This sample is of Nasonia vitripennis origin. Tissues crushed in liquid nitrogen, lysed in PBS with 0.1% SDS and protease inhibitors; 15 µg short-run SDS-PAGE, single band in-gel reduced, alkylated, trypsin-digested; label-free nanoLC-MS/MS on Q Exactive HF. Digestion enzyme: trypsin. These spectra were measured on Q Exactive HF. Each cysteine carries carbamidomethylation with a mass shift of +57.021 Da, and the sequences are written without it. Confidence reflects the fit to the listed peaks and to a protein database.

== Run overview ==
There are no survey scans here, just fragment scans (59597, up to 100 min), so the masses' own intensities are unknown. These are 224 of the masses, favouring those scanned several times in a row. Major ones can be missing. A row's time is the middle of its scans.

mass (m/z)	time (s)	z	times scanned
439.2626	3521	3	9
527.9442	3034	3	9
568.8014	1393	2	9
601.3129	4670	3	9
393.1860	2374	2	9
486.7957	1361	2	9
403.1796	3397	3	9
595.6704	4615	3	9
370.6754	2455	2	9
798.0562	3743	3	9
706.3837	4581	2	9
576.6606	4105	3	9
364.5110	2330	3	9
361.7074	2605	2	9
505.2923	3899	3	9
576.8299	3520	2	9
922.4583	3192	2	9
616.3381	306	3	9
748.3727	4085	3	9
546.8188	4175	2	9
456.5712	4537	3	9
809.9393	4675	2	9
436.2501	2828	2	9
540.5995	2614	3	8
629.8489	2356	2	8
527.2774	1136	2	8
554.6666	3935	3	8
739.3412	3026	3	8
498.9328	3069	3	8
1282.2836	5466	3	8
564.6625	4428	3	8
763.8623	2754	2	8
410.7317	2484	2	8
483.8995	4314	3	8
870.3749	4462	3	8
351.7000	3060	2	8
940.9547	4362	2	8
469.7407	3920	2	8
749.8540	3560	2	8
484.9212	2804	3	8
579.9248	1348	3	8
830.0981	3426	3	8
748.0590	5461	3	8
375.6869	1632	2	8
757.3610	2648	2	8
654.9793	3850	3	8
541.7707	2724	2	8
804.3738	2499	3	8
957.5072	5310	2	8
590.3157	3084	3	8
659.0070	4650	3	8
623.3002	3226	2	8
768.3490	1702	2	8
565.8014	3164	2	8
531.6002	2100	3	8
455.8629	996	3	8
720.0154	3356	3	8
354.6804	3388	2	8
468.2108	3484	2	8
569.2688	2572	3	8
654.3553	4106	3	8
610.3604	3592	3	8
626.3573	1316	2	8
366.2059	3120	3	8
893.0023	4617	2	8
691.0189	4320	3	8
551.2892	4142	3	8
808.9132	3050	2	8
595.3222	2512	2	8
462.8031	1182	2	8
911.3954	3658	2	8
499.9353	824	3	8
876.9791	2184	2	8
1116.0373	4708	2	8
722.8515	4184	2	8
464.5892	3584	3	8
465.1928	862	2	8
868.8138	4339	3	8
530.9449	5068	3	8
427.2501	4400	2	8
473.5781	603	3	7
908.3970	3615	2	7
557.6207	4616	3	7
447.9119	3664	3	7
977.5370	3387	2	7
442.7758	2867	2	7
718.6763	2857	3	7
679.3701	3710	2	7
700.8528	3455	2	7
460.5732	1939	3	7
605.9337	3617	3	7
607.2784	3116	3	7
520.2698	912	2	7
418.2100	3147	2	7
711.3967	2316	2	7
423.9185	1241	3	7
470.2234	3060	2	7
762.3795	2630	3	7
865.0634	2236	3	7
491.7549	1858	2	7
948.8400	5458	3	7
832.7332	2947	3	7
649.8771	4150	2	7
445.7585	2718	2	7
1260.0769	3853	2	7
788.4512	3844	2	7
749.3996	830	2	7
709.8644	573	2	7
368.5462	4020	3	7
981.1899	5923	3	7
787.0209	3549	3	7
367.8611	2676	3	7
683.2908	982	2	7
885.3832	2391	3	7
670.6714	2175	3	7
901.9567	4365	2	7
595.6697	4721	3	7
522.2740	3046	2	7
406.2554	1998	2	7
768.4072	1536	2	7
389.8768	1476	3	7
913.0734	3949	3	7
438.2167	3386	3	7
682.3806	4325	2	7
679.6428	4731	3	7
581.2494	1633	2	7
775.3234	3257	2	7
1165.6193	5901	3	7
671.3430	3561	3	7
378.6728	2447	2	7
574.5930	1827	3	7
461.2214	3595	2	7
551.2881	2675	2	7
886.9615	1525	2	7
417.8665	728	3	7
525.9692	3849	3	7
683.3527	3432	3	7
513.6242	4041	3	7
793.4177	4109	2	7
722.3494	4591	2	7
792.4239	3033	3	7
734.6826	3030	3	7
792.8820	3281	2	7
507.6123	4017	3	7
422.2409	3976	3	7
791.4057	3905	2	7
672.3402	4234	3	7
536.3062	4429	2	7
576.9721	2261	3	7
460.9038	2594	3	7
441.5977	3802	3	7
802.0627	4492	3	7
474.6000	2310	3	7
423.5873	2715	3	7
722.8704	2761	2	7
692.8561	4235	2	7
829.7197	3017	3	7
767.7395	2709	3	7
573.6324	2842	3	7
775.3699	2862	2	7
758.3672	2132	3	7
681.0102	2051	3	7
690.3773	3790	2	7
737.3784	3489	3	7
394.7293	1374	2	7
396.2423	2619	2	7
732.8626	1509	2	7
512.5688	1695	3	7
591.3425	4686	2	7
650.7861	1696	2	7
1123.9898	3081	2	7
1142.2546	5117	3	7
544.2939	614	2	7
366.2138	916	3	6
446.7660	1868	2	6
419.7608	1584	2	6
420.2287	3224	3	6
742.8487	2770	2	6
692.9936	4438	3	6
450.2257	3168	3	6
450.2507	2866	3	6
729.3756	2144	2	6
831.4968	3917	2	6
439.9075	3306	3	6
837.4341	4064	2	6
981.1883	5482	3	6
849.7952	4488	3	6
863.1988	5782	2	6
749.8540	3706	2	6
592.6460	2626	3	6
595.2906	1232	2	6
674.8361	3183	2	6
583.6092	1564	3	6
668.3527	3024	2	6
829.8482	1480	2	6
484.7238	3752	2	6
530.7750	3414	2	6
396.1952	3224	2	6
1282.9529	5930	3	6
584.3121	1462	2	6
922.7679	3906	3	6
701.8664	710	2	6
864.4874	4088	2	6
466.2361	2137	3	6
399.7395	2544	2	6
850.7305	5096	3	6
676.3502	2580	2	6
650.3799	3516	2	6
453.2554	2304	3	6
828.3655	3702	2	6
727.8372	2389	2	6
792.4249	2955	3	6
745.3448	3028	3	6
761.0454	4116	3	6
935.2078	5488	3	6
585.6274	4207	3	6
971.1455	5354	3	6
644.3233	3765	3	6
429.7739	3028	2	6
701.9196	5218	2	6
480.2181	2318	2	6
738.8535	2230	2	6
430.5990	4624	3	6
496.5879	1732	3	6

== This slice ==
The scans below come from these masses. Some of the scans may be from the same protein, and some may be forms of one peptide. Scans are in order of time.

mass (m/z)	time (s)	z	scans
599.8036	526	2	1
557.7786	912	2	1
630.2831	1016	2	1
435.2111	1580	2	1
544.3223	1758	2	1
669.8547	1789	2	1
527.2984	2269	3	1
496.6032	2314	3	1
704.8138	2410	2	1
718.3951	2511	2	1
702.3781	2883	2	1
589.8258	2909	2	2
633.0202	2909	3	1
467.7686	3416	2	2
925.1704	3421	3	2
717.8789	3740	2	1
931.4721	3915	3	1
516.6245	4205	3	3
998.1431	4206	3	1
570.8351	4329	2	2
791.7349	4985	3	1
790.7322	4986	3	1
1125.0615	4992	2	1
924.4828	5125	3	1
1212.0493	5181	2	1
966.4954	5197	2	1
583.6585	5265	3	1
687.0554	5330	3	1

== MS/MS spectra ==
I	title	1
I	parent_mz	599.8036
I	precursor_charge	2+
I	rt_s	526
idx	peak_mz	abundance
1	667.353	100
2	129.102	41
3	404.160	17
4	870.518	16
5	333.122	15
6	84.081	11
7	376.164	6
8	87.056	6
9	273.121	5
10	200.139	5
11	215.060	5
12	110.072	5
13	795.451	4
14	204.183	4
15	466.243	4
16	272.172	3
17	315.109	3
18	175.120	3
Rank 1: MSNAKPSPNPR
Assignment confidence: 99%
Source protein: Signal recognition particle subunit SRP72 (A0A7M7G6T7)
Peak assignments: 175.120 -> y1; 272.172 -> y2; 667.353 -> y6; 795.451 -> y7; 333.122 -> b3; 404.160 -> b4; 466.243 -> y4-NH3; 315.109 -> b3-H2O; 376.164 -> a4; 200.139 -> int(AK); 273.121 -> int(SNA); 84.081 -> K-NH3 immonium; 87.056 -> N immonium

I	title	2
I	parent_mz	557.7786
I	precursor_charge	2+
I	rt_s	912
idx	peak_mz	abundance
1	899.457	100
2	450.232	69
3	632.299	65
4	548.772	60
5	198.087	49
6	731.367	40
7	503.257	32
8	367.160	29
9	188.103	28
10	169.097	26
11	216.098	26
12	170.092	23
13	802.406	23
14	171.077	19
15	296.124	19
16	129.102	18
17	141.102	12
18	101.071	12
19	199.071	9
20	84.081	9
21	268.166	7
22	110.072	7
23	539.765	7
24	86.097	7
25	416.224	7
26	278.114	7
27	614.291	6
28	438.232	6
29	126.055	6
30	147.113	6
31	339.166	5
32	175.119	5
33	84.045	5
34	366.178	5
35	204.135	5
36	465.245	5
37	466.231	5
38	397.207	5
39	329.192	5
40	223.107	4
Rank 1: QSPAVESSGPR
Assignment confidence: 99%
Source protein: Signal recognition particle subunit SRP72 (A0A7M7G6T7)
Peak assignments: 175.119 -> y1; 329.192 -> y3; 416.224 -> y4; 503.257 -> y5; 632.299 -> y6; 731.367 -> y7; 802.406 -> y8; 899.457 -> y9; 450.232 -> y9++; 216.098 -> b2; 614.291 -> y6-H2O; 198.087 -> b2-H2O; 199.071 -> b2-NH3; 296.124 -> b3-NH3; 366.178 -> b4-H2O; 367.160 -> b4-NH3; 465.245 -> b5-H2O; 466.231 -> b5-NH3; 101.071 -> a1; 188.103 -> a2; 548.772 -> precursor-H2O++; 141.102 -> int(PA-CO); 169.097 -> int(PA); 268.166 -> int(PAV); 397.207 -> int(PAVE); 84.045 -> E-H2O immonium

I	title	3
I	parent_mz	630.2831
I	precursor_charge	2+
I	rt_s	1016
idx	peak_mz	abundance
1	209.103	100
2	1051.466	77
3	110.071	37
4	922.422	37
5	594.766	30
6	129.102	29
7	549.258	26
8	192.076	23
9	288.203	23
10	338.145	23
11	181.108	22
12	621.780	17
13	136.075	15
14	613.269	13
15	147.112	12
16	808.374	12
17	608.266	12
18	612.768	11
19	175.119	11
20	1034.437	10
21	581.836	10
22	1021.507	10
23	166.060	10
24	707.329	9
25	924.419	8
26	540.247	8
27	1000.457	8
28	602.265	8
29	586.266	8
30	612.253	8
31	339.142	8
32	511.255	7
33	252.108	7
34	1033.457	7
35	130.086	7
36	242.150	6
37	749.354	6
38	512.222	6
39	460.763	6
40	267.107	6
Rank 1: AHENTVCCLR
Assignment confidence: 99%
Source protein: Phospholipase A-2-activating protein (100122476, A0A7M7G7F3)
Peak assignments: 175.119 -> y1; 288.203 -> y2; 608.266 -> y4; 707.329 -> y5; 808.374 -> y6; 922.422 -> y7; 1051.466 -> y8; 594.766 -> y9++; 209.103 -> b2; 338.145 -> b3; 1033.457 -> y8-H2O; 1034.437 -> y8-NH3; 181.108 -> a2; 267.107 -> int(HE); 110.071 -> H immonium

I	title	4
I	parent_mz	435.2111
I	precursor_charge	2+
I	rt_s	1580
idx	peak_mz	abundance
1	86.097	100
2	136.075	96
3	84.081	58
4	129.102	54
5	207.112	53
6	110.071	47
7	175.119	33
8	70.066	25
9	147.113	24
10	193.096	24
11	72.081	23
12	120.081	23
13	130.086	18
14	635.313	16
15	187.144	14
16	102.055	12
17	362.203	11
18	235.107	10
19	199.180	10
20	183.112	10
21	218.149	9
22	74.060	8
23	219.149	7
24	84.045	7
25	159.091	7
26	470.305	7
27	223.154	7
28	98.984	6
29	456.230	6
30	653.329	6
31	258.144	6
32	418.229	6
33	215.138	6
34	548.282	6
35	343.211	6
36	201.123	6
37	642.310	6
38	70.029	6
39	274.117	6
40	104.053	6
Rank 1: AYSWSQK
Assignment confidence: 95%
Source protein: Phospholipase A-2-activating protein (100122476, A0A7M7G7F3)
Peak assignments: 147.113 -> y1; 362.203 -> y3; 548.282 -> y4; 635.313 -> y5; 235.107 -> b2; 129.102 -> y1-H2O; 130.086 -> y1-NH3; 258.144 -> y2-NH3; 207.112 -> a2; 84.045 -> Q-NH3 immonium; 84.081 -> K-NH3 immonium; 136.075 -> Y immonium; 159.091 -> W immonium

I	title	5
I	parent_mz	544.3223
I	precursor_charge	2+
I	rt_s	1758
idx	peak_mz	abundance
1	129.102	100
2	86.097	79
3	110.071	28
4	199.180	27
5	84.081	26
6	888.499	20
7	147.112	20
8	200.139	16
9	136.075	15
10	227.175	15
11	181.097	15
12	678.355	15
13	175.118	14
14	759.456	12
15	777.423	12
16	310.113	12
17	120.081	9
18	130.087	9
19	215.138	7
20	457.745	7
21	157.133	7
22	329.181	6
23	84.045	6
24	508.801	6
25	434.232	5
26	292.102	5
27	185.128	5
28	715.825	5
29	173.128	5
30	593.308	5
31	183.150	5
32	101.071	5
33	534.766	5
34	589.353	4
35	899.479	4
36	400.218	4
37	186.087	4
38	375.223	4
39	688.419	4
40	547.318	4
Rank 1: AKEAVTLLDK
Assignment confidence: 99%
Source protein: Signal recognition particle subunit SRP72 (A0A7M7G6T7)
Peak assignments: 147.112 -> y1; 375.223 -> y3; 589.353 -> y5; 688.419 -> y6; 759.456 -> y7; 888.499 -> y8; 508.801 -> y9++; 200.139 -> b2; 329.181 -> b3; 400.218 -> b4; 129.102 -> y1-H2O; 130.087 -> y1-NH3; 84.045 -> E-H2O immonium; 84.081 -> K-NH3 immonium; 86.097 -> L/I immonium

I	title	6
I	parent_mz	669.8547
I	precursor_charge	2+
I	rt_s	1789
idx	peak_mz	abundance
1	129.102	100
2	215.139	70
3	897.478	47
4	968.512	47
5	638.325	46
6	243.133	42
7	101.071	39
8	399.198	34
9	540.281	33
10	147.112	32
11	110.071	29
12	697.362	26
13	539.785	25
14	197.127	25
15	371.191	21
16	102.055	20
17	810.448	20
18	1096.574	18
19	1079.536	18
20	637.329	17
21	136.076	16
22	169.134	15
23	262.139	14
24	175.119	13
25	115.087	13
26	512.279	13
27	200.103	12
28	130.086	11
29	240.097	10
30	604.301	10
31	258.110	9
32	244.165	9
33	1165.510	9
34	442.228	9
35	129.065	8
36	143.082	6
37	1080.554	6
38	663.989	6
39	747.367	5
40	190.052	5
Rank 1: LEQASLNAIHDK
Assignment confidence: 99%
Source protein: Phospholipase A-2-activating protein (100122476, A0A7M7G7F3)
Peak assignments: 147.112 -> y1; 262.139 -> y2; 399.198 -> y3; 512.279 -> y4; 697.362 -> y6; 810.448 -> y7; 897.478 -> y8; 968.512 -> y9; 1096.574 -> y10; 243.133 -> b2; 371.191 -> b3; 442.228 -> b4; 129.102 -> y1-H2O; 130.086 -> y1-NH3; 1079.536 -> y10-NH3; 539.785 -> y10-H2O++; 540.281 -> y10-NH3++; 604.301 -> y11-H2O++; 215.139 -> a2; 200.103 -> int(QA); 240.097 -> int(EQ-H2O); 258.110 -> int(EQ); 101.071 -> Q immonium; 102.055 -> E immonium; 110.071 -> H immonium

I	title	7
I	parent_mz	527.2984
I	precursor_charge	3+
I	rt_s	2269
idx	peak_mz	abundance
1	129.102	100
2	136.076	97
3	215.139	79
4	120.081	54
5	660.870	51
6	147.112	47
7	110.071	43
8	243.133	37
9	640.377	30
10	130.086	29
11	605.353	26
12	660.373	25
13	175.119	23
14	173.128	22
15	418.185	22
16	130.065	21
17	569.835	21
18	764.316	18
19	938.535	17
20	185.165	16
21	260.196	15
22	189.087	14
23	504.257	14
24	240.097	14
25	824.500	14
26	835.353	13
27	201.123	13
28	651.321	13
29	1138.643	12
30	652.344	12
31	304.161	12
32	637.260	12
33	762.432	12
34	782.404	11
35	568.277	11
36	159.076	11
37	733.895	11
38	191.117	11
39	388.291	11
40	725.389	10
Compared with scan 6, the neutral mass is about 241.18 Da heavier. The peaks in common include that scan's b2 and y1. Moved by the same mass: that scan's y3 to 640.377 (y5 here), y6 to 938.535 (y8 here), y8 to 1138.643 (y10 here).
Rank 1: LEQASLNAIHDKLK
Assignment confidence: 99%
Source protein: Phospholipase A-2-activating protein (100122476, A0A7M7G7F3)
Peak assignments: 147.112 -> y1; 260.196 -> y2; 388.291 -> y3; 640.377 -> y5; 824.500 -> y7; 938.535 -> y8; 1138.643 -> y10; 569.835 -> y10++; 605.353 -> y11++; 733.895 -> y13++; 243.133 -> b2; 129.102 -> y1-H2O; 130.086 -> y1-NH3; 660.373 -> y12-H2O++; 660.870 -> y12-NH3++; 725.389 -> y13-NH3++; 652.344 -> b12-NH3++; 215.139 -> a2; 159.076 -> int(AS); 173.128 -> int(SL-CO); 201.123 -> int(SL); 110.071 -> H immonium

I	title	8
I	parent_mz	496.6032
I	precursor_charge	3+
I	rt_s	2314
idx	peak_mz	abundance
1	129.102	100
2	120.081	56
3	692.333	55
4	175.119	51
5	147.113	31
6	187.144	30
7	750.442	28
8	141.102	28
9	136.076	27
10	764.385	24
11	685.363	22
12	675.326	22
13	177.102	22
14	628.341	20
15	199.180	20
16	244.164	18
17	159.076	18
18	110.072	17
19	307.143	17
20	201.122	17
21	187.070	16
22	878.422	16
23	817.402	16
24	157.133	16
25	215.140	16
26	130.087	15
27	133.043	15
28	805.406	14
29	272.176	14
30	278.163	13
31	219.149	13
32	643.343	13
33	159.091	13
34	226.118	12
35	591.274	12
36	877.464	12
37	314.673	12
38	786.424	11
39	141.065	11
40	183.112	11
Rank 1: KLGALLGCPTDNTK
Assignment confidence: 60%
Other possibilities: something else, 40%
Source protein: Carboxylic ester hydrolase (A0A7M6UVI2), if the peptide is right
Peak assignments: 147.113 -> y1; 675.326 -> y6; 129.102 -> y1-H2O; 130.087 -> y1-NH3; 141.102 -> b3-H2O++; 133.043 -> C(cam) immonium

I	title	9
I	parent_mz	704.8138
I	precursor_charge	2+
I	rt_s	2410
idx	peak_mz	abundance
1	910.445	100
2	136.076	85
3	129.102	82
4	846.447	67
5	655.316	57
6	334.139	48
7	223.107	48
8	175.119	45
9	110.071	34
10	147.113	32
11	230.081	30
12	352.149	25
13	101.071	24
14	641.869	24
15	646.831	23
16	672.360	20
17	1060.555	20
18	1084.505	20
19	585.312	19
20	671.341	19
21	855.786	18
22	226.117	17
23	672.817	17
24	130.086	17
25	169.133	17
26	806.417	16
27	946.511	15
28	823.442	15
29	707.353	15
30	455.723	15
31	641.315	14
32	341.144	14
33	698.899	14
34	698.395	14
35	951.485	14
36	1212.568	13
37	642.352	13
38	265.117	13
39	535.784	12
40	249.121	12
Rank 1: STYM[Oxidation]PM[Oxidation]TNYLR
Assignment confidence: 90%
Source protein: Phospholipase A-2-activating protein (100122476, A0A7M7G7F3)
Peak assignments: 175.119 -> y1; 910.445 -> y7; 455.723 -> y7++; 352.149 -> b3; 846.447 -> y7-CH4SO; 334.139 -> b3-H2O; 672.817 -> precursor-CH4SO++; 136.076 -> Y immonium

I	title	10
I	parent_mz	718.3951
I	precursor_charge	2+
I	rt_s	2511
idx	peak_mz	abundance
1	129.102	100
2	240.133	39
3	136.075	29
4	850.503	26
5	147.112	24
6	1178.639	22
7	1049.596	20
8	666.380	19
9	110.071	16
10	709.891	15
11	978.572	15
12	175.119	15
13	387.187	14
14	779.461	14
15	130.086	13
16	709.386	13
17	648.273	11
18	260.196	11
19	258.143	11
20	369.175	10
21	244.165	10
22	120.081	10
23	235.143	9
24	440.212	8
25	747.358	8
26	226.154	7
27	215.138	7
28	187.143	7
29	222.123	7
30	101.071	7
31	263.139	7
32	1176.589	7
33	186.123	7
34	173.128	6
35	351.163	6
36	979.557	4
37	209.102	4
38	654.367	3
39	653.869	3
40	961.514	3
Rank 1: EKEAQALYTAALK
Assignment confidence: 99%
Source protein: Signal recognition particle subunit SRP72 (A0A7M7G6T7)
Peak assignments: 147.112 -> y1; 260.196 -> y2; 666.380 -> y6; 779.461 -> y7; 850.503 -> y8; 1049.596 -> y10; 1178.639 -> y11; 653.869 -> y12++; 258.143 -> b2; 387.187 -> b3; 1176.589 -> b11; 129.102 -> y1-H2O; 130.086 -> y1-NH3; 240.133 -> b2-H2O; 369.175 -> b3-H2O; 440.212 -> b4-H2O; 709.386 -> precursor-H2O++; 101.071 -> Q immonium; 136.075 -> Y immonium; 654.367 -> y12++ iso1; 709.891 -> precursor-H2O++ iso1

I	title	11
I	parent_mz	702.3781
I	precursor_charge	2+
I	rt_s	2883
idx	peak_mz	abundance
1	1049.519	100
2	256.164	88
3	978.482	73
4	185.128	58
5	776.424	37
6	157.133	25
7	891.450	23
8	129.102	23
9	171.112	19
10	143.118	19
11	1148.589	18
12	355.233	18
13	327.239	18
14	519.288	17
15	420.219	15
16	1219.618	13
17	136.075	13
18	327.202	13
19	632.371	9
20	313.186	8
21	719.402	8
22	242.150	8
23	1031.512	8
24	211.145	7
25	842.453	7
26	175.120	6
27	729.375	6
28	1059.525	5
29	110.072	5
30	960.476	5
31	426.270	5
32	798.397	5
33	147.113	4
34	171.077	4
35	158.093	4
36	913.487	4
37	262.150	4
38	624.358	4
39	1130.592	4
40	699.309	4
Rank 1: ALAVASDGSIVSASR
Assignment confidence: 99%
Source protein: Phospholipase A-2-activating protein (100122476, A0A7M7G7F3)
Peak assignments: 175.120 -> y1; 262.150 -> y2; 420.219 -> y4; 519.288 -> y5; 632.371 -> y6; 719.402 -> y7; 776.424 -> y8; 891.450 -> y9; 978.482 -> y10; 1049.519 -> y11; 1148.589 -> y12; 1219.618 -> y13; 185.128 -> b2; 256.164 -> b3; 355.233 -> b4; 426.270 -> b5; 158.093 -> y1-NH3; 960.476 -> y10-H2O; 1031.512 -> y11-H2O; 157.133 -> a2; 327.239 -> a4; 143.118 -> int(AV-CO); 171.112 -> int(AV); 242.150 -> int(AVA)

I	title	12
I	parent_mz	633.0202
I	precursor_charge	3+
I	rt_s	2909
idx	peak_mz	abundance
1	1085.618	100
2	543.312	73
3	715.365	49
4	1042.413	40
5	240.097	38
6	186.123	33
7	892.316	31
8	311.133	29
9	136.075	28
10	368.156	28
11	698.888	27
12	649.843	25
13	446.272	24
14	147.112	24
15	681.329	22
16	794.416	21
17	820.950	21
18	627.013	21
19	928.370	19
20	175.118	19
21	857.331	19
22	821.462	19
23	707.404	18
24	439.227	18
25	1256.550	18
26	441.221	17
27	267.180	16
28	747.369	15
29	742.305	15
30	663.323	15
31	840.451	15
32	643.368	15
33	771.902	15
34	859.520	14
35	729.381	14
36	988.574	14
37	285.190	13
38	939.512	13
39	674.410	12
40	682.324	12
Rank 1: QQAGVQSLPEGKIESVVK
Assignment confidence: 90%
Source protein: Phospholipase A-2-activating protein (100122476, A0A7M7G7F3)
Peak assignments: 147.112 -> y1; 674.410 -> y6; 859.520 -> y8; 988.574 -> y9; 1085.618 -> y10; 543.312 -> y10++; 643.368 -> y12++; 707.404 -> y13++; 820.950 -> y16++; 698.888 -> y13-NH3++; 240.097 -> b2-NH3; 311.133 -> b3-NH3; 368.156 -> b4-NH3; 681.329 -> b7-H2O; 682.324 -> b7-NH3; 794.416 -> b8-H2O; 627.013 -> precursor-H2O+++
Probably co-isolated: GKVLFVTINADDADHER, charge 3, m/z 633.99; its peaks: 175.118 -> y1; 186.123 -> b2; 285.190 -> b3; 441.221 -> y3; 742.305 -> y6; 857.331 -> y7; 928.370 -> y8; 1042.413 -> y9; 1256.550 -> y11

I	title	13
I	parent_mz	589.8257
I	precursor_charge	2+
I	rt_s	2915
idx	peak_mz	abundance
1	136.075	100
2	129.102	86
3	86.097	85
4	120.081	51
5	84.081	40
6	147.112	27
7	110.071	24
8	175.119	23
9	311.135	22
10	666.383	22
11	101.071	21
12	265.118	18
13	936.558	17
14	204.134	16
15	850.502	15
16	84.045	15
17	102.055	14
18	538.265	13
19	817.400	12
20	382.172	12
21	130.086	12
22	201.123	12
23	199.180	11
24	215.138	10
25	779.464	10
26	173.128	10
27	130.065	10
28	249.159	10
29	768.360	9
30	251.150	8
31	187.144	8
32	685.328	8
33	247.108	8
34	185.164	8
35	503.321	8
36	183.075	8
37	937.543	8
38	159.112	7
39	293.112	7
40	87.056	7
Relative to scan 10, the neutral mass is about 257.14 Da lighter. Recurring here: scan 10's y1, y6, y7 and y8.
Rank 1: EAQALYTAALK
Assignment confidence: 99%
Source protein: Signal recognition particle subunit SRP72 (A0A7M7G6T7)
Peak assignments: 147.112 -> y1; 503.321 -> y5; 666.383 -> y6; 779.464 -> y7; 850.502 -> y8; 129.102 -> y1-H2O; 130.086 -> y1-NH3; 183.075 -> b2-H2O; 311.135 -> b3-H2O; 382.172 -> b4-H2O; 102.055 -> a1; 247.108 -> int(YT-H2O); 265.118 -> int(YT); 84.045 -> E-H2O immonium; 84.081 -> K-NH3 immonium; 86.097 -> L/I immonium; 101.071 -> Q immonium; 136.075 -> Y immonium

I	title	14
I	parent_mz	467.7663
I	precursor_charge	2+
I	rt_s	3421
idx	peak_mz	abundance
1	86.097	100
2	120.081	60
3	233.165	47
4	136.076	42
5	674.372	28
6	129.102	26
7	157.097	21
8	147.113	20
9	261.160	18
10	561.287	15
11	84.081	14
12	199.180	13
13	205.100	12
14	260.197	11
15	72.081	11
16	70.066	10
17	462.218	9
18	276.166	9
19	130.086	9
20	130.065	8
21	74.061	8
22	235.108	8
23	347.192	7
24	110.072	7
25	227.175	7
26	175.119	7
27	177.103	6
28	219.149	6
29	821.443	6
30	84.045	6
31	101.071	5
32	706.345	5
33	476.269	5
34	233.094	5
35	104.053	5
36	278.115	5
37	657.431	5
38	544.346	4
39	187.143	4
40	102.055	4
Rank 1: LFLVDAEK
Assignment confidence: 99%
Source protein: Carboxylic ester hydrolase (A0A7M6UVI2)
Peak assignments: 147.113 -> y1; 347.192 -> y3; 462.218 -> y4; 561.287 -> y5; 674.372 -> y6; 821.443 -> y7; 261.160 -> b2; 129.102 -> y1-H2O; 130.086 -> y1-NH3; 233.165 -> a2; 72.081 -> V immonium; 84.045 -> E-H2O immonium; 84.081 -> K-NH3 immonium; 86.097 -> L/I immonium; 102.055 -> E immonium; 120.081 -> F immonium

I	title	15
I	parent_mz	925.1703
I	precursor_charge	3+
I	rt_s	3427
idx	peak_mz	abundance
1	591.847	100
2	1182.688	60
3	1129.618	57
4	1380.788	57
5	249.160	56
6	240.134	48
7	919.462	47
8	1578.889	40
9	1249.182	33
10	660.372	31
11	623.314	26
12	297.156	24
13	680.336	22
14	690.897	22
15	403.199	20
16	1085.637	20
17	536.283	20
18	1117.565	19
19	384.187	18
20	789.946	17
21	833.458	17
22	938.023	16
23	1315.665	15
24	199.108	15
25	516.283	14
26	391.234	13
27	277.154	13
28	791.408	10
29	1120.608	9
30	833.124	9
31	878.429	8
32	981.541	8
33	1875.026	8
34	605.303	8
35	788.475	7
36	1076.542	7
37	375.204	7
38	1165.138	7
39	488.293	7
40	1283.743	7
Rank 1: YIPAAPAQSPAQPTPTPPTVKPATPFK
Assignment confidence: 99%
Source protein: Phospholipase A-2-activating protein (100122476, A0A7M7G7F3)
Peak assignments: 391.234 -> y3; 660.372 -> y6; 788.475 -> y7; 1085.637 -> y10; 1182.688 -> y11; 591.847 -> y11++; 1283.743 -> y12; 1380.788 -> y13; 690.897 -> y13++; 1578.889 -> y15; 789.946 -> y15++; 1875.026 -> y18; 938.023 -> y18++; 981.541 -> y19++; 1129.618 -> y22++; 1165.138 -> y23++; 1249.182 -> y25++; 833.124 -> y25+++; 277.154 -> b2; 516.283 -> b5; 1120.608 -> y22-H2O++; 249.160 -> a2; 199.108 -> int(PT); 240.134 -> int(PAA); 297.156 -> int(PAQ); 384.187 -> int(PAQS); 536.283 -> int(PAAPAQ); 833.458 -> y25+++ iso1

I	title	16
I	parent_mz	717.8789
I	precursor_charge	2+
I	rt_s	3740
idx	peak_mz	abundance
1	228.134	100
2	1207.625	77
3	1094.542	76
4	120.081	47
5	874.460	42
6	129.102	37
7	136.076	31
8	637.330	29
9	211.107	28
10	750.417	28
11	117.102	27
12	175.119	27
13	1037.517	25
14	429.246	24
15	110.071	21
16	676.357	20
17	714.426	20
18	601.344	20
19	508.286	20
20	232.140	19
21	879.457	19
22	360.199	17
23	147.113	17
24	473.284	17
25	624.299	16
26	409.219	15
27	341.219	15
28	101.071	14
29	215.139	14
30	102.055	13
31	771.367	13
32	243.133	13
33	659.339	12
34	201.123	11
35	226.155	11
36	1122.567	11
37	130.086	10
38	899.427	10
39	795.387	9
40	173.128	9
Rank 1: VQLGYCLQLQGR
Assignment confidence: 99%
Source protein: Signal recognition particle subunit SRP72 (A0A7M7G6T7)
Peak assignments: 175.119 -> y1; 232.140 -> y2; 360.199 -> y3; 473.284 -> y4; 601.344 -> y5; 714.426 -> y6; 874.460 -> y7; 1037.517 -> y8; 1094.542 -> y9; 1207.625 -> y10; 228.134 -> b2; 341.219 -> b3; 211.107 -> b2-NH3; 101.071 -> Q immonium; 136.076 -> Y immonium
Probably co-isolated: DGPKPEFQENQEIEVFSR, charge 3, m/z 717.01; its peaks: 409.219 -> y3; 508.286 -> y4; 624.299 -> b6; 637.330 -> y5; 750.417 -> y6; 771.367 -> b7; 879.457 -> y7; 899.427 -> b8

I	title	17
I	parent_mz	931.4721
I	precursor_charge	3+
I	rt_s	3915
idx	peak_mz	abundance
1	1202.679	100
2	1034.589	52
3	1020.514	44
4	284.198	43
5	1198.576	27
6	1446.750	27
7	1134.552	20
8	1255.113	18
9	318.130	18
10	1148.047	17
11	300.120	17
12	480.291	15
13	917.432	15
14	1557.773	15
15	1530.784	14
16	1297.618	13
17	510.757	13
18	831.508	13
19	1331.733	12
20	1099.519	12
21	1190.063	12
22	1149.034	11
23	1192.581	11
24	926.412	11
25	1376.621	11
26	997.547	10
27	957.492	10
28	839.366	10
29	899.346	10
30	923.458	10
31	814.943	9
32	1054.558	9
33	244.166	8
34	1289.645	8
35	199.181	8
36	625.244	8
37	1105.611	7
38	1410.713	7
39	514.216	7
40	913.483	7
Rank 1: GLIITGSNDNHIFIYNPGEEQPVHK
Assignment confidence: 90%
Source protein: Phospholipase A-2-activating protein (100122476, A0A7M7G7F3)
Peak assignments: 480.291 -> y4; 923.458 -> y8; 1020.514 -> y9; 510.757 -> y9++; 1134.552 -> y10; 1297.618 -> y11; 1410.713 -> y12; 1557.773 -> y13; 1148.047 -> y20++; 1198.576 -> y21++; 284.198 -> b3; 1255.113 -> b23++; 1190.063 -> y21-NH3++
Probably co-isolated: STEVDEPAPGLTTVTFAK, charge 2, m/z 931.97; its peaks: 318.130 -> b3; 926.412 -> b9; 1034.589 -> y10; 1202.679 -> y12; 1446.750 -> y14

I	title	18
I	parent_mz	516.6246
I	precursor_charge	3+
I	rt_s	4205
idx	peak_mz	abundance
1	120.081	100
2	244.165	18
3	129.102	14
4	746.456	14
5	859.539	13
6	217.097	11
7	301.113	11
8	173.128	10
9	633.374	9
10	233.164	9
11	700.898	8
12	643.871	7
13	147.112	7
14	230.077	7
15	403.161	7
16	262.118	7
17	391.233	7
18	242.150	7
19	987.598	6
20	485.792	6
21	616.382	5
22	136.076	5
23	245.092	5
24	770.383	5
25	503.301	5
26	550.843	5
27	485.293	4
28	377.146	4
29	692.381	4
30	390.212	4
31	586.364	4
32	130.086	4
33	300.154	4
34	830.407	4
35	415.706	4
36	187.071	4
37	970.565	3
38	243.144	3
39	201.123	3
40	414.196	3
Rank 1: FNDALQIINKFPK
Assignment confidence: 99%
Source protein: Signal recognition particle subunit SRP72 (A0A7M7G6T7)
Peak assignments: 147.112 -> y1; 244.165 -> y2; 391.233 -> y3; 633.374 -> y5; 746.456 -> y6; 859.539 -> y7; 987.598 -> y8; 550.843 -> y9++; 586.364 -> y10++; 643.871 -> y11++; 700.898 -> y12++; 262.118 -> b2; 377.146 -> b3; 129.102 -> y1-H2O; 130.086 -> y1-NH3; 970.565 -> y8-NH3; 485.792 -> y8-NH3++; 245.092 -> b2-NH3; 692.381 -> b12-H2O++; 187.071 -> int(DA); 230.077 -> int(ND); 242.150 -> int(LQ); 243.144 -> int(NK); 300.154 -> int(DAL); 301.113 -> int(NDA); 390.212 -> int(NKF); 414.196 -> int(NDAL); 503.301 -> int(INKF); 120.081 -> F immonium

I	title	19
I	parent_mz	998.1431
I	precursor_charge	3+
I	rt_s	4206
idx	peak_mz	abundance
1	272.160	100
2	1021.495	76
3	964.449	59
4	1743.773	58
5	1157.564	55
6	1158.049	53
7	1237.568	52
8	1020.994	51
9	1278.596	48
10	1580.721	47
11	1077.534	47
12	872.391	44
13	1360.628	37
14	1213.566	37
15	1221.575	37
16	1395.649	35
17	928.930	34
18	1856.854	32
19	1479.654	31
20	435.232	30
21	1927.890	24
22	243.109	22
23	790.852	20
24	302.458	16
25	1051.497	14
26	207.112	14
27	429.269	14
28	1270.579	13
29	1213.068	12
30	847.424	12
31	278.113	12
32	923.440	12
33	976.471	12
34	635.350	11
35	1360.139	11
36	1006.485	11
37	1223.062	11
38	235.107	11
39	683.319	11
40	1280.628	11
Rank 1: SIAYNQCLLALYTNQGEQCQSLCKK as its M+2 isotope
Assignment confidence: 98%
Source protein: Signal recognition particle subunit SRP72 (A0A7M7G6T7)
Peak assignments: 635.350 -> y5; 923.440 -> y7; 1051.497 -> y8; 1237.568 -> y10; 683.319 -> y11++; 1479.654 -> y12; 1580.721 -> y13; 790.852 -> y13++; 1743.773 -> y14; 872.391 -> y14++; 1856.854 -> y15; 928.930 -> y15++; 1927.890 -> y16; 964.449 -> y16++; 1020.994 -> y17++; 1077.534 -> y18++; 1157.564 -> y19++; 1221.575 -> y20++; 1278.596 -> y21++; 1360.139 -> y22++; 1395.649 -> y23++; 272.160 -> b3; 1213.068 -> y20-NH3++; 207.112 -> int(AY-CO); 235.107 -> int(AY); 243.109 -> int(NQ); 278.113 -> int(YN); 1021.495 -> y17++ iso1; 1213.566 -> y20-NH3++ iso1

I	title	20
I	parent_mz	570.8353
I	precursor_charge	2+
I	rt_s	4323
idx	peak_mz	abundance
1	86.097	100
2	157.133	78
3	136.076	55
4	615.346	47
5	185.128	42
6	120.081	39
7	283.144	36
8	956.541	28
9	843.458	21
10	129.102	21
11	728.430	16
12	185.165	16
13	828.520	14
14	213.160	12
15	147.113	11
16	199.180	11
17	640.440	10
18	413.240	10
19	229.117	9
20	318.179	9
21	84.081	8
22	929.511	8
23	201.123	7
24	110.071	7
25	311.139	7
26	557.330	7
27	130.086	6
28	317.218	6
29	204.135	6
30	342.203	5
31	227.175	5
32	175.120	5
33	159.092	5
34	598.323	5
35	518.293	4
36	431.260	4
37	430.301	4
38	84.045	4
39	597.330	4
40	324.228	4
Rank 1: AILDLPSLGNK
Assignment confidence: 99%
Source protein: Phospholipase A-2-activating protein (100122476, A0A7M7G7F3)
Peak assignments: 147.113 -> y1; 318.179 -> y3; 431.260 -> y4; 518.293 -> y5; 615.346 -> y6; 728.430 -> y7; 843.458 -> y8; 956.541 -> y9; 185.128 -> b2; 413.240 -> b4; 129.102 -> y1-H2O; 130.086 -> y1-NH3; 597.330 -> y6-H2O; 598.323 -> y6-NH3; 157.133 -> a2; 199.180 -> int(IL-CO); 201.123 -> int(SL); 227.175 -> int(IL); 229.117 -> int(LD); 342.203 -> int(ILD); 84.081 -> K-NH3 immonium; 86.097 -> L/I immonium

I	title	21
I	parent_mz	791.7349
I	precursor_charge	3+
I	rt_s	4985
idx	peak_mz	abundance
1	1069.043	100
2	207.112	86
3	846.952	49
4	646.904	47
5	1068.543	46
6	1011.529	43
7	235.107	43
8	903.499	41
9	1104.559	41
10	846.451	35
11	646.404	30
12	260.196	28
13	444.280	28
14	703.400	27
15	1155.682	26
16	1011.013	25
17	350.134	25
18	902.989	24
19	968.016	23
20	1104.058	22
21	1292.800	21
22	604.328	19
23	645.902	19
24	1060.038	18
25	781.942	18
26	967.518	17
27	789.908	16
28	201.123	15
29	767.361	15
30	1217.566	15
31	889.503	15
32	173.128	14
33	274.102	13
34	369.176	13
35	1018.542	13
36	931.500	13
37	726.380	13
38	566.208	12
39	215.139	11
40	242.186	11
Rank 1: YADSEIIQRFEESVVNTELK as its M+3 isotope
Assignment confidence: 99%
Source protein: Phospholipase A-2-activating protein (100122476, A0A7M7G7F3)
Peak assignments: 260.196 -> y2; 604.328 -> y5; 703.400 -> y6; 889.503 -> y8; 1018.542 -> y9; 789.908 -> y13++; 846.451 -> y14++; 902.989 -> y15++; 967.518 -> y16++; 1068.543 -> y18++; 1104.058 -> y19++; 235.107 -> b2; 350.134 -> b3; 566.208 -> b5; 242.186 -> y2-H2O; 1060.038 -> y18-NH3++; 207.112 -> a2; 274.102 -> int(ADS); 846.952 -> y14++ iso1; 903.499 -> y15++ iso1; 968.016 -> y16++ iso1; 1069.043 -> y18++ iso1; 1104.559 -> y19++ iso1

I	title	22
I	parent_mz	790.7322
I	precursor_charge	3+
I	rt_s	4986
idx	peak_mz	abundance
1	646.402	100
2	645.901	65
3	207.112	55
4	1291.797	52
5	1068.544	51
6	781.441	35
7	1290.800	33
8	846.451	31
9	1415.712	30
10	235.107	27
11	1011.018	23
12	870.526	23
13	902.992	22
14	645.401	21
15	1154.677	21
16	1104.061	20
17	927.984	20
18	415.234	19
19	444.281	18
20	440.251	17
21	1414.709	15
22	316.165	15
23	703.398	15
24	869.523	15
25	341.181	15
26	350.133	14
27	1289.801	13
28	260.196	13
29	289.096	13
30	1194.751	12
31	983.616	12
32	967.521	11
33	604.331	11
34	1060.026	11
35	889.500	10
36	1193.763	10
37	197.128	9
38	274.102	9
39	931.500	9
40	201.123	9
Rank 1: YADSEIIQRFEESVVNTELK
Assignment confidence: 99%
Source protein: Phospholipase A-2-activating protein (100122476, A0A7M7G7F3)
Peak assignments: 260.196 -> y2; 604.331 -> y5; 703.398 -> y6; 889.500 -> y8; 846.451 -> y14++; 902.992 -> y15++; 967.521 -> y16++; 1068.544 -> y18++; 1104.061 -> y19++; 235.107 -> b2; 350.133 -> b3; 1060.026 -> y18-NH3++; 207.112 -> a2; 274.102 -> int(ADS)

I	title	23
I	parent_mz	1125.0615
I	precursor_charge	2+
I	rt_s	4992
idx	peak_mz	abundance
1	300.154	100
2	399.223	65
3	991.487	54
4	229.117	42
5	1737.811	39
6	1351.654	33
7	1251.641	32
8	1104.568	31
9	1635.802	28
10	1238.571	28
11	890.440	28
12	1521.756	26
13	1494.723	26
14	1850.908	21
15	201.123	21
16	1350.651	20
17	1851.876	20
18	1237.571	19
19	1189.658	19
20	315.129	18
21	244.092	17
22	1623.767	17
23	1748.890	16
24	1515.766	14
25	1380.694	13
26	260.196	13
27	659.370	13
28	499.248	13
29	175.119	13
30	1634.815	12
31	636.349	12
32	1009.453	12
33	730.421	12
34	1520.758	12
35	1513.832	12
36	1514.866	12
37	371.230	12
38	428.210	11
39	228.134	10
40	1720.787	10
Rank 1: DIAVINENEFLTCANDAVIK
Assignment confidence: 99%
Source protein: Phospholipase A-2-activating protein (100122476, A0A7M7G7F3)
Peak assignments: 260.196 -> y2; 659.370 -> y6; 890.440 -> y8; 991.487 -> y9; 1104.568 -> y10; 1251.641 -> y11; 1380.694 -> y12; 1494.723 -> y13; 1623.767 -> y14; 1737.811 -> y15; 1850.908 -> y16; 229.117 -> b2; 300.154 -> b3; 399.223 -> b4; 1720.787 -> y15-NH3; 201.123 -> a2; 371.230 -> a4; 228.134 -> int(IN); 244.092 -> int(NE)
Probably co-isolated: AINEALNGLLIDEEDYQGLR, charge 2, m/z 1123.57; its peaks: 175.119 -> y1; 428.210 -> b4; 499.248 -> b5; 636.349 -> y5; 1009.453 -> y8; 1237.571 -> y10; 1350.651 -> y11; 1520.758 -> y13

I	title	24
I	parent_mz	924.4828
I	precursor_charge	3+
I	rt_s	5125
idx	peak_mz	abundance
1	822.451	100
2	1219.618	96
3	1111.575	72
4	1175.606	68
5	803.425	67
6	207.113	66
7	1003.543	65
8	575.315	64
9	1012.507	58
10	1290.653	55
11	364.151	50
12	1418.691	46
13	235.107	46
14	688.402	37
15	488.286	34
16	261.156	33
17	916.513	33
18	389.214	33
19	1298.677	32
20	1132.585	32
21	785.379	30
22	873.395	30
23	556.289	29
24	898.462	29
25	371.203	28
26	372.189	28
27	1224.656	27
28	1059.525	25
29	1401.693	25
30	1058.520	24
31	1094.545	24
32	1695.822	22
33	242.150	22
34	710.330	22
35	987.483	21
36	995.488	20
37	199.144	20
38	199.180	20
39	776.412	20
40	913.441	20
Rank 1: VVGQSENALNVLQQASESLDLSVQNK as its M+1 isotope
Assignment confidence: 99%
Source protein: Phospholipase A-2-activating protein (100122476, A0A7M7G7F3)
Peak assignments: 261.156 -> y2; 389.214 -> y3; 488.286 -> y4; 575.315 -> y5; 688.402 -> y6; 803.425 -> y7; 916.513 -> y8; 1003.543 -> y9; 1132.585 -> y10; 1219.618 -> y11; 1290.653 -> y12; 199.144 -> b2; 785.379 -> b8; 898.462 -> b9; 1012.507 -> b10; 1111.575 -> b11; 1224.656 -> b12; 371.203 -> y3-H2O; 372.189 -> y3-NH3; 1401.693 -> y13-NH3; 995.488 -> b10-NH3; 1094.545 -> b11-NH3; 242.150 -> int(LQ)

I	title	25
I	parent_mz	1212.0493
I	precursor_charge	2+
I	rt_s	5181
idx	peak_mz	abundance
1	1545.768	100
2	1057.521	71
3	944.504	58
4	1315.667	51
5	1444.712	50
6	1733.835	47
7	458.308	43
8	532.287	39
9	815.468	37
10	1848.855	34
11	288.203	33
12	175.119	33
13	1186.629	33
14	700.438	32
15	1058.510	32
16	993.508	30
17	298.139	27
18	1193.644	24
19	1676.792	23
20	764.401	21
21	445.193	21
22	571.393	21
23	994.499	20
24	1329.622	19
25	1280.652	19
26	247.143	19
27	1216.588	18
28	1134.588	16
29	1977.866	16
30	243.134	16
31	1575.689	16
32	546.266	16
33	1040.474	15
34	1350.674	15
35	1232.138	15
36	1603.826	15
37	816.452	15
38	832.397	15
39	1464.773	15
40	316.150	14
Rank 1: DSLEEDGMTEEEIEDELGIIR as its M+1 isotope
Assignment confidence: 99%
Source protein: Signal recognition particle subunit SRP72 (A0A7M7G6T7)
Peak assignments: 175.119 -> y1; 288.203 -> y2; 458.308 -> y4; 571.393 -> y5; 700.438 -> y6; 815.468 -> y7; 944.504 -> y8; 1186.629 -> y10; 1315.667 -> y11; 1444.712 -> y12; 1545.768 -> y13; 1676.792 -> y14; 1733.835 -> y15; 1848.855 -> y16; 316.150 -> b3; 445.193 -> b4; 298.139 -> b3-H2O; 243.134 -> int(LE)

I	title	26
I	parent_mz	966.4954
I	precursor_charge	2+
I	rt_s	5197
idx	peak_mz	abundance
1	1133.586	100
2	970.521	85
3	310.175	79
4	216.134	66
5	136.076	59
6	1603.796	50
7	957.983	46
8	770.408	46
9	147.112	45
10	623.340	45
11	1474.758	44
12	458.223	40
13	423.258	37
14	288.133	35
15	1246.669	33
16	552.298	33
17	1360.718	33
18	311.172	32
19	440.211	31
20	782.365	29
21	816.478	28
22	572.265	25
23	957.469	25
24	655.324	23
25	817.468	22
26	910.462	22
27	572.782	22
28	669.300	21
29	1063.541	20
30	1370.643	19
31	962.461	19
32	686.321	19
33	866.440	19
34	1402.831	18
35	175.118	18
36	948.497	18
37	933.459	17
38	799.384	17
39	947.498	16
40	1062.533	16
Rank 1: [Acetyl]-ASKENNLYSLFAELYK
Assignment confidence: 99%
Source protein: Signal recognition particle subunit SRP72 (A0A7M7G6T7)
Peak assignments: 147.112 -> y1; 310.175 -> y2; 423.258 -> y3; 552.298 -> y4; 623.340 -> y5; 770.408 -> y6; 970.521 -> y8; 1133.586 -> y9; 1246.669 -> y10; 1360.718 -> y11; 1474.758 -> y12; 1603.796 -> y13; 866.440 -> y14++; 458.223 -> b4; 572.265 -> b5; 799.384 -> b7; 962.461 -> b8; 655.324 -> b11++; 311.172 -> b3-H2O; 440.211 -> b4-H2O; 782.365 -> b7-NH3; 572.782 -> b10-H2O++; 957.983 -> precursor-NH3++; 216.134 -> int(SK); 136.076 -> Y immonium

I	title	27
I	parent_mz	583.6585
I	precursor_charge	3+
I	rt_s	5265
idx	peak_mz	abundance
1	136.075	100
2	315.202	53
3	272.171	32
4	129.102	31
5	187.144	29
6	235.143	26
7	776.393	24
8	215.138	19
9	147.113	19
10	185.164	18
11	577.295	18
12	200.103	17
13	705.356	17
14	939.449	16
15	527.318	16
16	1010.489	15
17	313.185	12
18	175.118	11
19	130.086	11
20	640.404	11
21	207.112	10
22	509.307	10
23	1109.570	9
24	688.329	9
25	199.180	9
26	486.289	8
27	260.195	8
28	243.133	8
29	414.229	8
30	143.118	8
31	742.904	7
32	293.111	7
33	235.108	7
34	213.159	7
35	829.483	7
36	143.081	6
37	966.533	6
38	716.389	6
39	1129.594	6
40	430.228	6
Rank 1: TLAQLIVAYAQFDPAK
Assignment confidence: 99%
Source protein: Signal recognition particle subunit SRP72 (A0A7M7G6T7)
Peak assignments: 147.113 -> y1; 315.202 -> y3; 430.228 -> y4; 577.295 -> y5; 705.356 -> y6; 776.393 -> y7; 939.449 -> y8; 1010.489 -> y9; 1109.570 -> y10; 215.138 -> b2; 414.229 -> b4; 527.318 -> b5; 640.404 -> b6; 129.102 -> y1-H2O; 130.086 -> y1-NH3; 688.329 -> y6-NH3; 509.307 -> b5-H2O; 187.144 -> a2; 185.164 -> int(IV-CO); 200.103 -> int(AQ); 207.112 -> int(AY-CO); 213.159 -> int(IV); 235.108 -> int(AY); 313.185 -> int(LAQ); 136.075 -> Y immonium

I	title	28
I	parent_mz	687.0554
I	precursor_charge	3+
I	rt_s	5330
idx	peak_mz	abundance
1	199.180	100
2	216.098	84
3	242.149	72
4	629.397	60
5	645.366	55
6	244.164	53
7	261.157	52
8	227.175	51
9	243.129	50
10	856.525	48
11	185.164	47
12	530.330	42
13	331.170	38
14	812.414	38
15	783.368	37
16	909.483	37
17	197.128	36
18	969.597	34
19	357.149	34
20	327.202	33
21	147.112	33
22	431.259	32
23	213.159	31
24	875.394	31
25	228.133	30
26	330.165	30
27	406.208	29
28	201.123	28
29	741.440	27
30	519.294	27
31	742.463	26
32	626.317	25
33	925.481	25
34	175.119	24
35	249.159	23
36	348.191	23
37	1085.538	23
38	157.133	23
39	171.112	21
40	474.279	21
Rank 1: NNQVAVSTYILNLVVAVNK
Assignment confidence: 99%
Source protein: Phospholipase A-2-activating protein (100122476, A0A7M7G7F3)
Peak assignments: 147.112 -> y1; 261.157 -> y2; 431.259 -> y4; 530.330 -> y5; 629.397 -> y6; 856.525 -> y8; 969.597 -> y9; 357.149 -> b3; 626.317 -> b6; 327.202 -> int(NLV)

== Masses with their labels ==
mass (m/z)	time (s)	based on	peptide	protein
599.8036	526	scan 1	MSNAKPSPNPR	Signal recognition particle subunit SRP72 (A0A7M7G6T7)
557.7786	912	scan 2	QSPAVESSGPR	Signal recognition particle subunit SRP72 (A0A7M7G6T7)
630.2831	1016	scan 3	AHENTVCCLR	Phospholipase A-2-activating protein (A0A7M7G7F3)
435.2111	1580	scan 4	AYSWSQK	Phospholipase A-2-activating protein (A0A7M7G7F3)
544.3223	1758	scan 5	AKEAVTLLDK	Signal recognition particle subunit SRP72 (A0A7M7G6T7)
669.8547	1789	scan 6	LEQASLNAIHDK	Phospholipase A-2-activating protein (A0A7M7G7F3)
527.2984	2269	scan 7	LEQASLNAIHDKLK	Phospholipase A-2-activating protein (A0A7M7G7F3)
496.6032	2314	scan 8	KLGALLGCPTDNTK (uncertain)	Carboxylic ester hydrolase (A0A7M6UVI2), if the peptide is right
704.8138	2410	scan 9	STYM[Oxidation]PM[Oxidation]TNYLR	Phospholipase A-2-activating protein (A0A7M7G7F3)
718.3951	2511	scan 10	EKEAQALYTAALK	Signal recognition particle subunit SRP72 (A0A7M7G6T7)
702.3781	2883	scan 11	ALAVASDGSIVSASR	Phospholipase A-2-activating protein (A0A7M7G7F3)
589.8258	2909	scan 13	EAQALYTAALK	Signal recognition particle subunit SRP72 (A0A7M7G6T7)
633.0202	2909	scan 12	QQAGVQSLPEGKIESVVK	Phospholipase A-2-activating protein (A0A7M7G7F3)
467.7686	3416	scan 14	LFLVDAEK	Carboxylic ester hydrolase (A0A7M6UVI2)
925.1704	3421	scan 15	YIPAAPAQSPAQPTPTPPTVKPATPFK	Phospholipase A-2-activating protein (A0A7M7G7F3)
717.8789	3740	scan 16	VQLGYCLQLQGR	Signal recognition particle subunit SRP72 (A0A7M7G6T7)
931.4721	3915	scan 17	GLIITGSNDNHIFIYNPGEEQPVHK	Phospholipase A-2-activating protein (A0A7M7G7F3)
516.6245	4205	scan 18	FNDALQIINKFPK	Signal recognition particle subunit SRP72 (A0A7M7G6T7)
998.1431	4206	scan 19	SIAYNQCLLALYTNQGEQCQSLCKK as its M+2 isotope	Signal recognition particle subunit SRP72 (A0A7M7G6T7)
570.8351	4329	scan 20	AILDLPSLGNK	Phospholipase A-2-activating protein (A0A7M7G7F3)
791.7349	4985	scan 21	YADSEIIQRFEESVVNTELK as its M+3 isotope	Phospholipase A-2-activating protein (A0A7M7G7F3)
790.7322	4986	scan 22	YADSEIIQRFEESVVNTELK	Phospholipase A-2-activating protein (A0A7M7G7F3)
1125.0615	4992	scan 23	DIAVINENEFLTCANDAVIK	Phospholipase A-2-activating protein (A0A7M7G7F3)
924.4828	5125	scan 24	VVGQSENALNVLQQASESLDLSVQNK as its M+1 isotope	Phospholipase A-2-activating protein (A0A7M7G7F3)
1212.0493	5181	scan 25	DSLEEDGMTEEEIEDELGIIR as its M+1 isotope	Signal recognition particle subunit SRP72 (A0A7M7G6T7)
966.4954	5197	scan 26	[Acetyl]-ASKENNLYSLFAELYK	Signal recognition particle subunit SRP72 (A0A7M7G6T7)
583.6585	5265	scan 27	TLAQLIVAYAQFDPAK	Signal recognition particle subunit SRP72 (A0A7M7G6T7)
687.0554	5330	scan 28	NNQVAVSTYILNLVVAVNK	Phospholipase A-2-activating protein (A0A7M7G7F3)

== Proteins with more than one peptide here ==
- Scans 1, 2, 5, 10, 13, 16, 18, 19, 25, 26 and 27: 11 peptides of Signal recognition particle subunit SRP72 (A0A7M7G6T7). These scans cover residues 2-17, 58-70, 208-253, 304-328, 354-363, 482-497 and 615-636 of its 653 residues.
- Scans 3, 4, 6, 7, 9, 11, 12, 15, 17, 20, 21, 22, 23, 24 and 28: 14 peptides of Phospholipase A-2-activating protein (100122476, A0A7M7G7F3). These scans cover residues 21-35, 77-101, 104-113, 195-214, 304-323, 363-369, 472-523, 529-546, 647-676 and 728-753 of its 766 residues.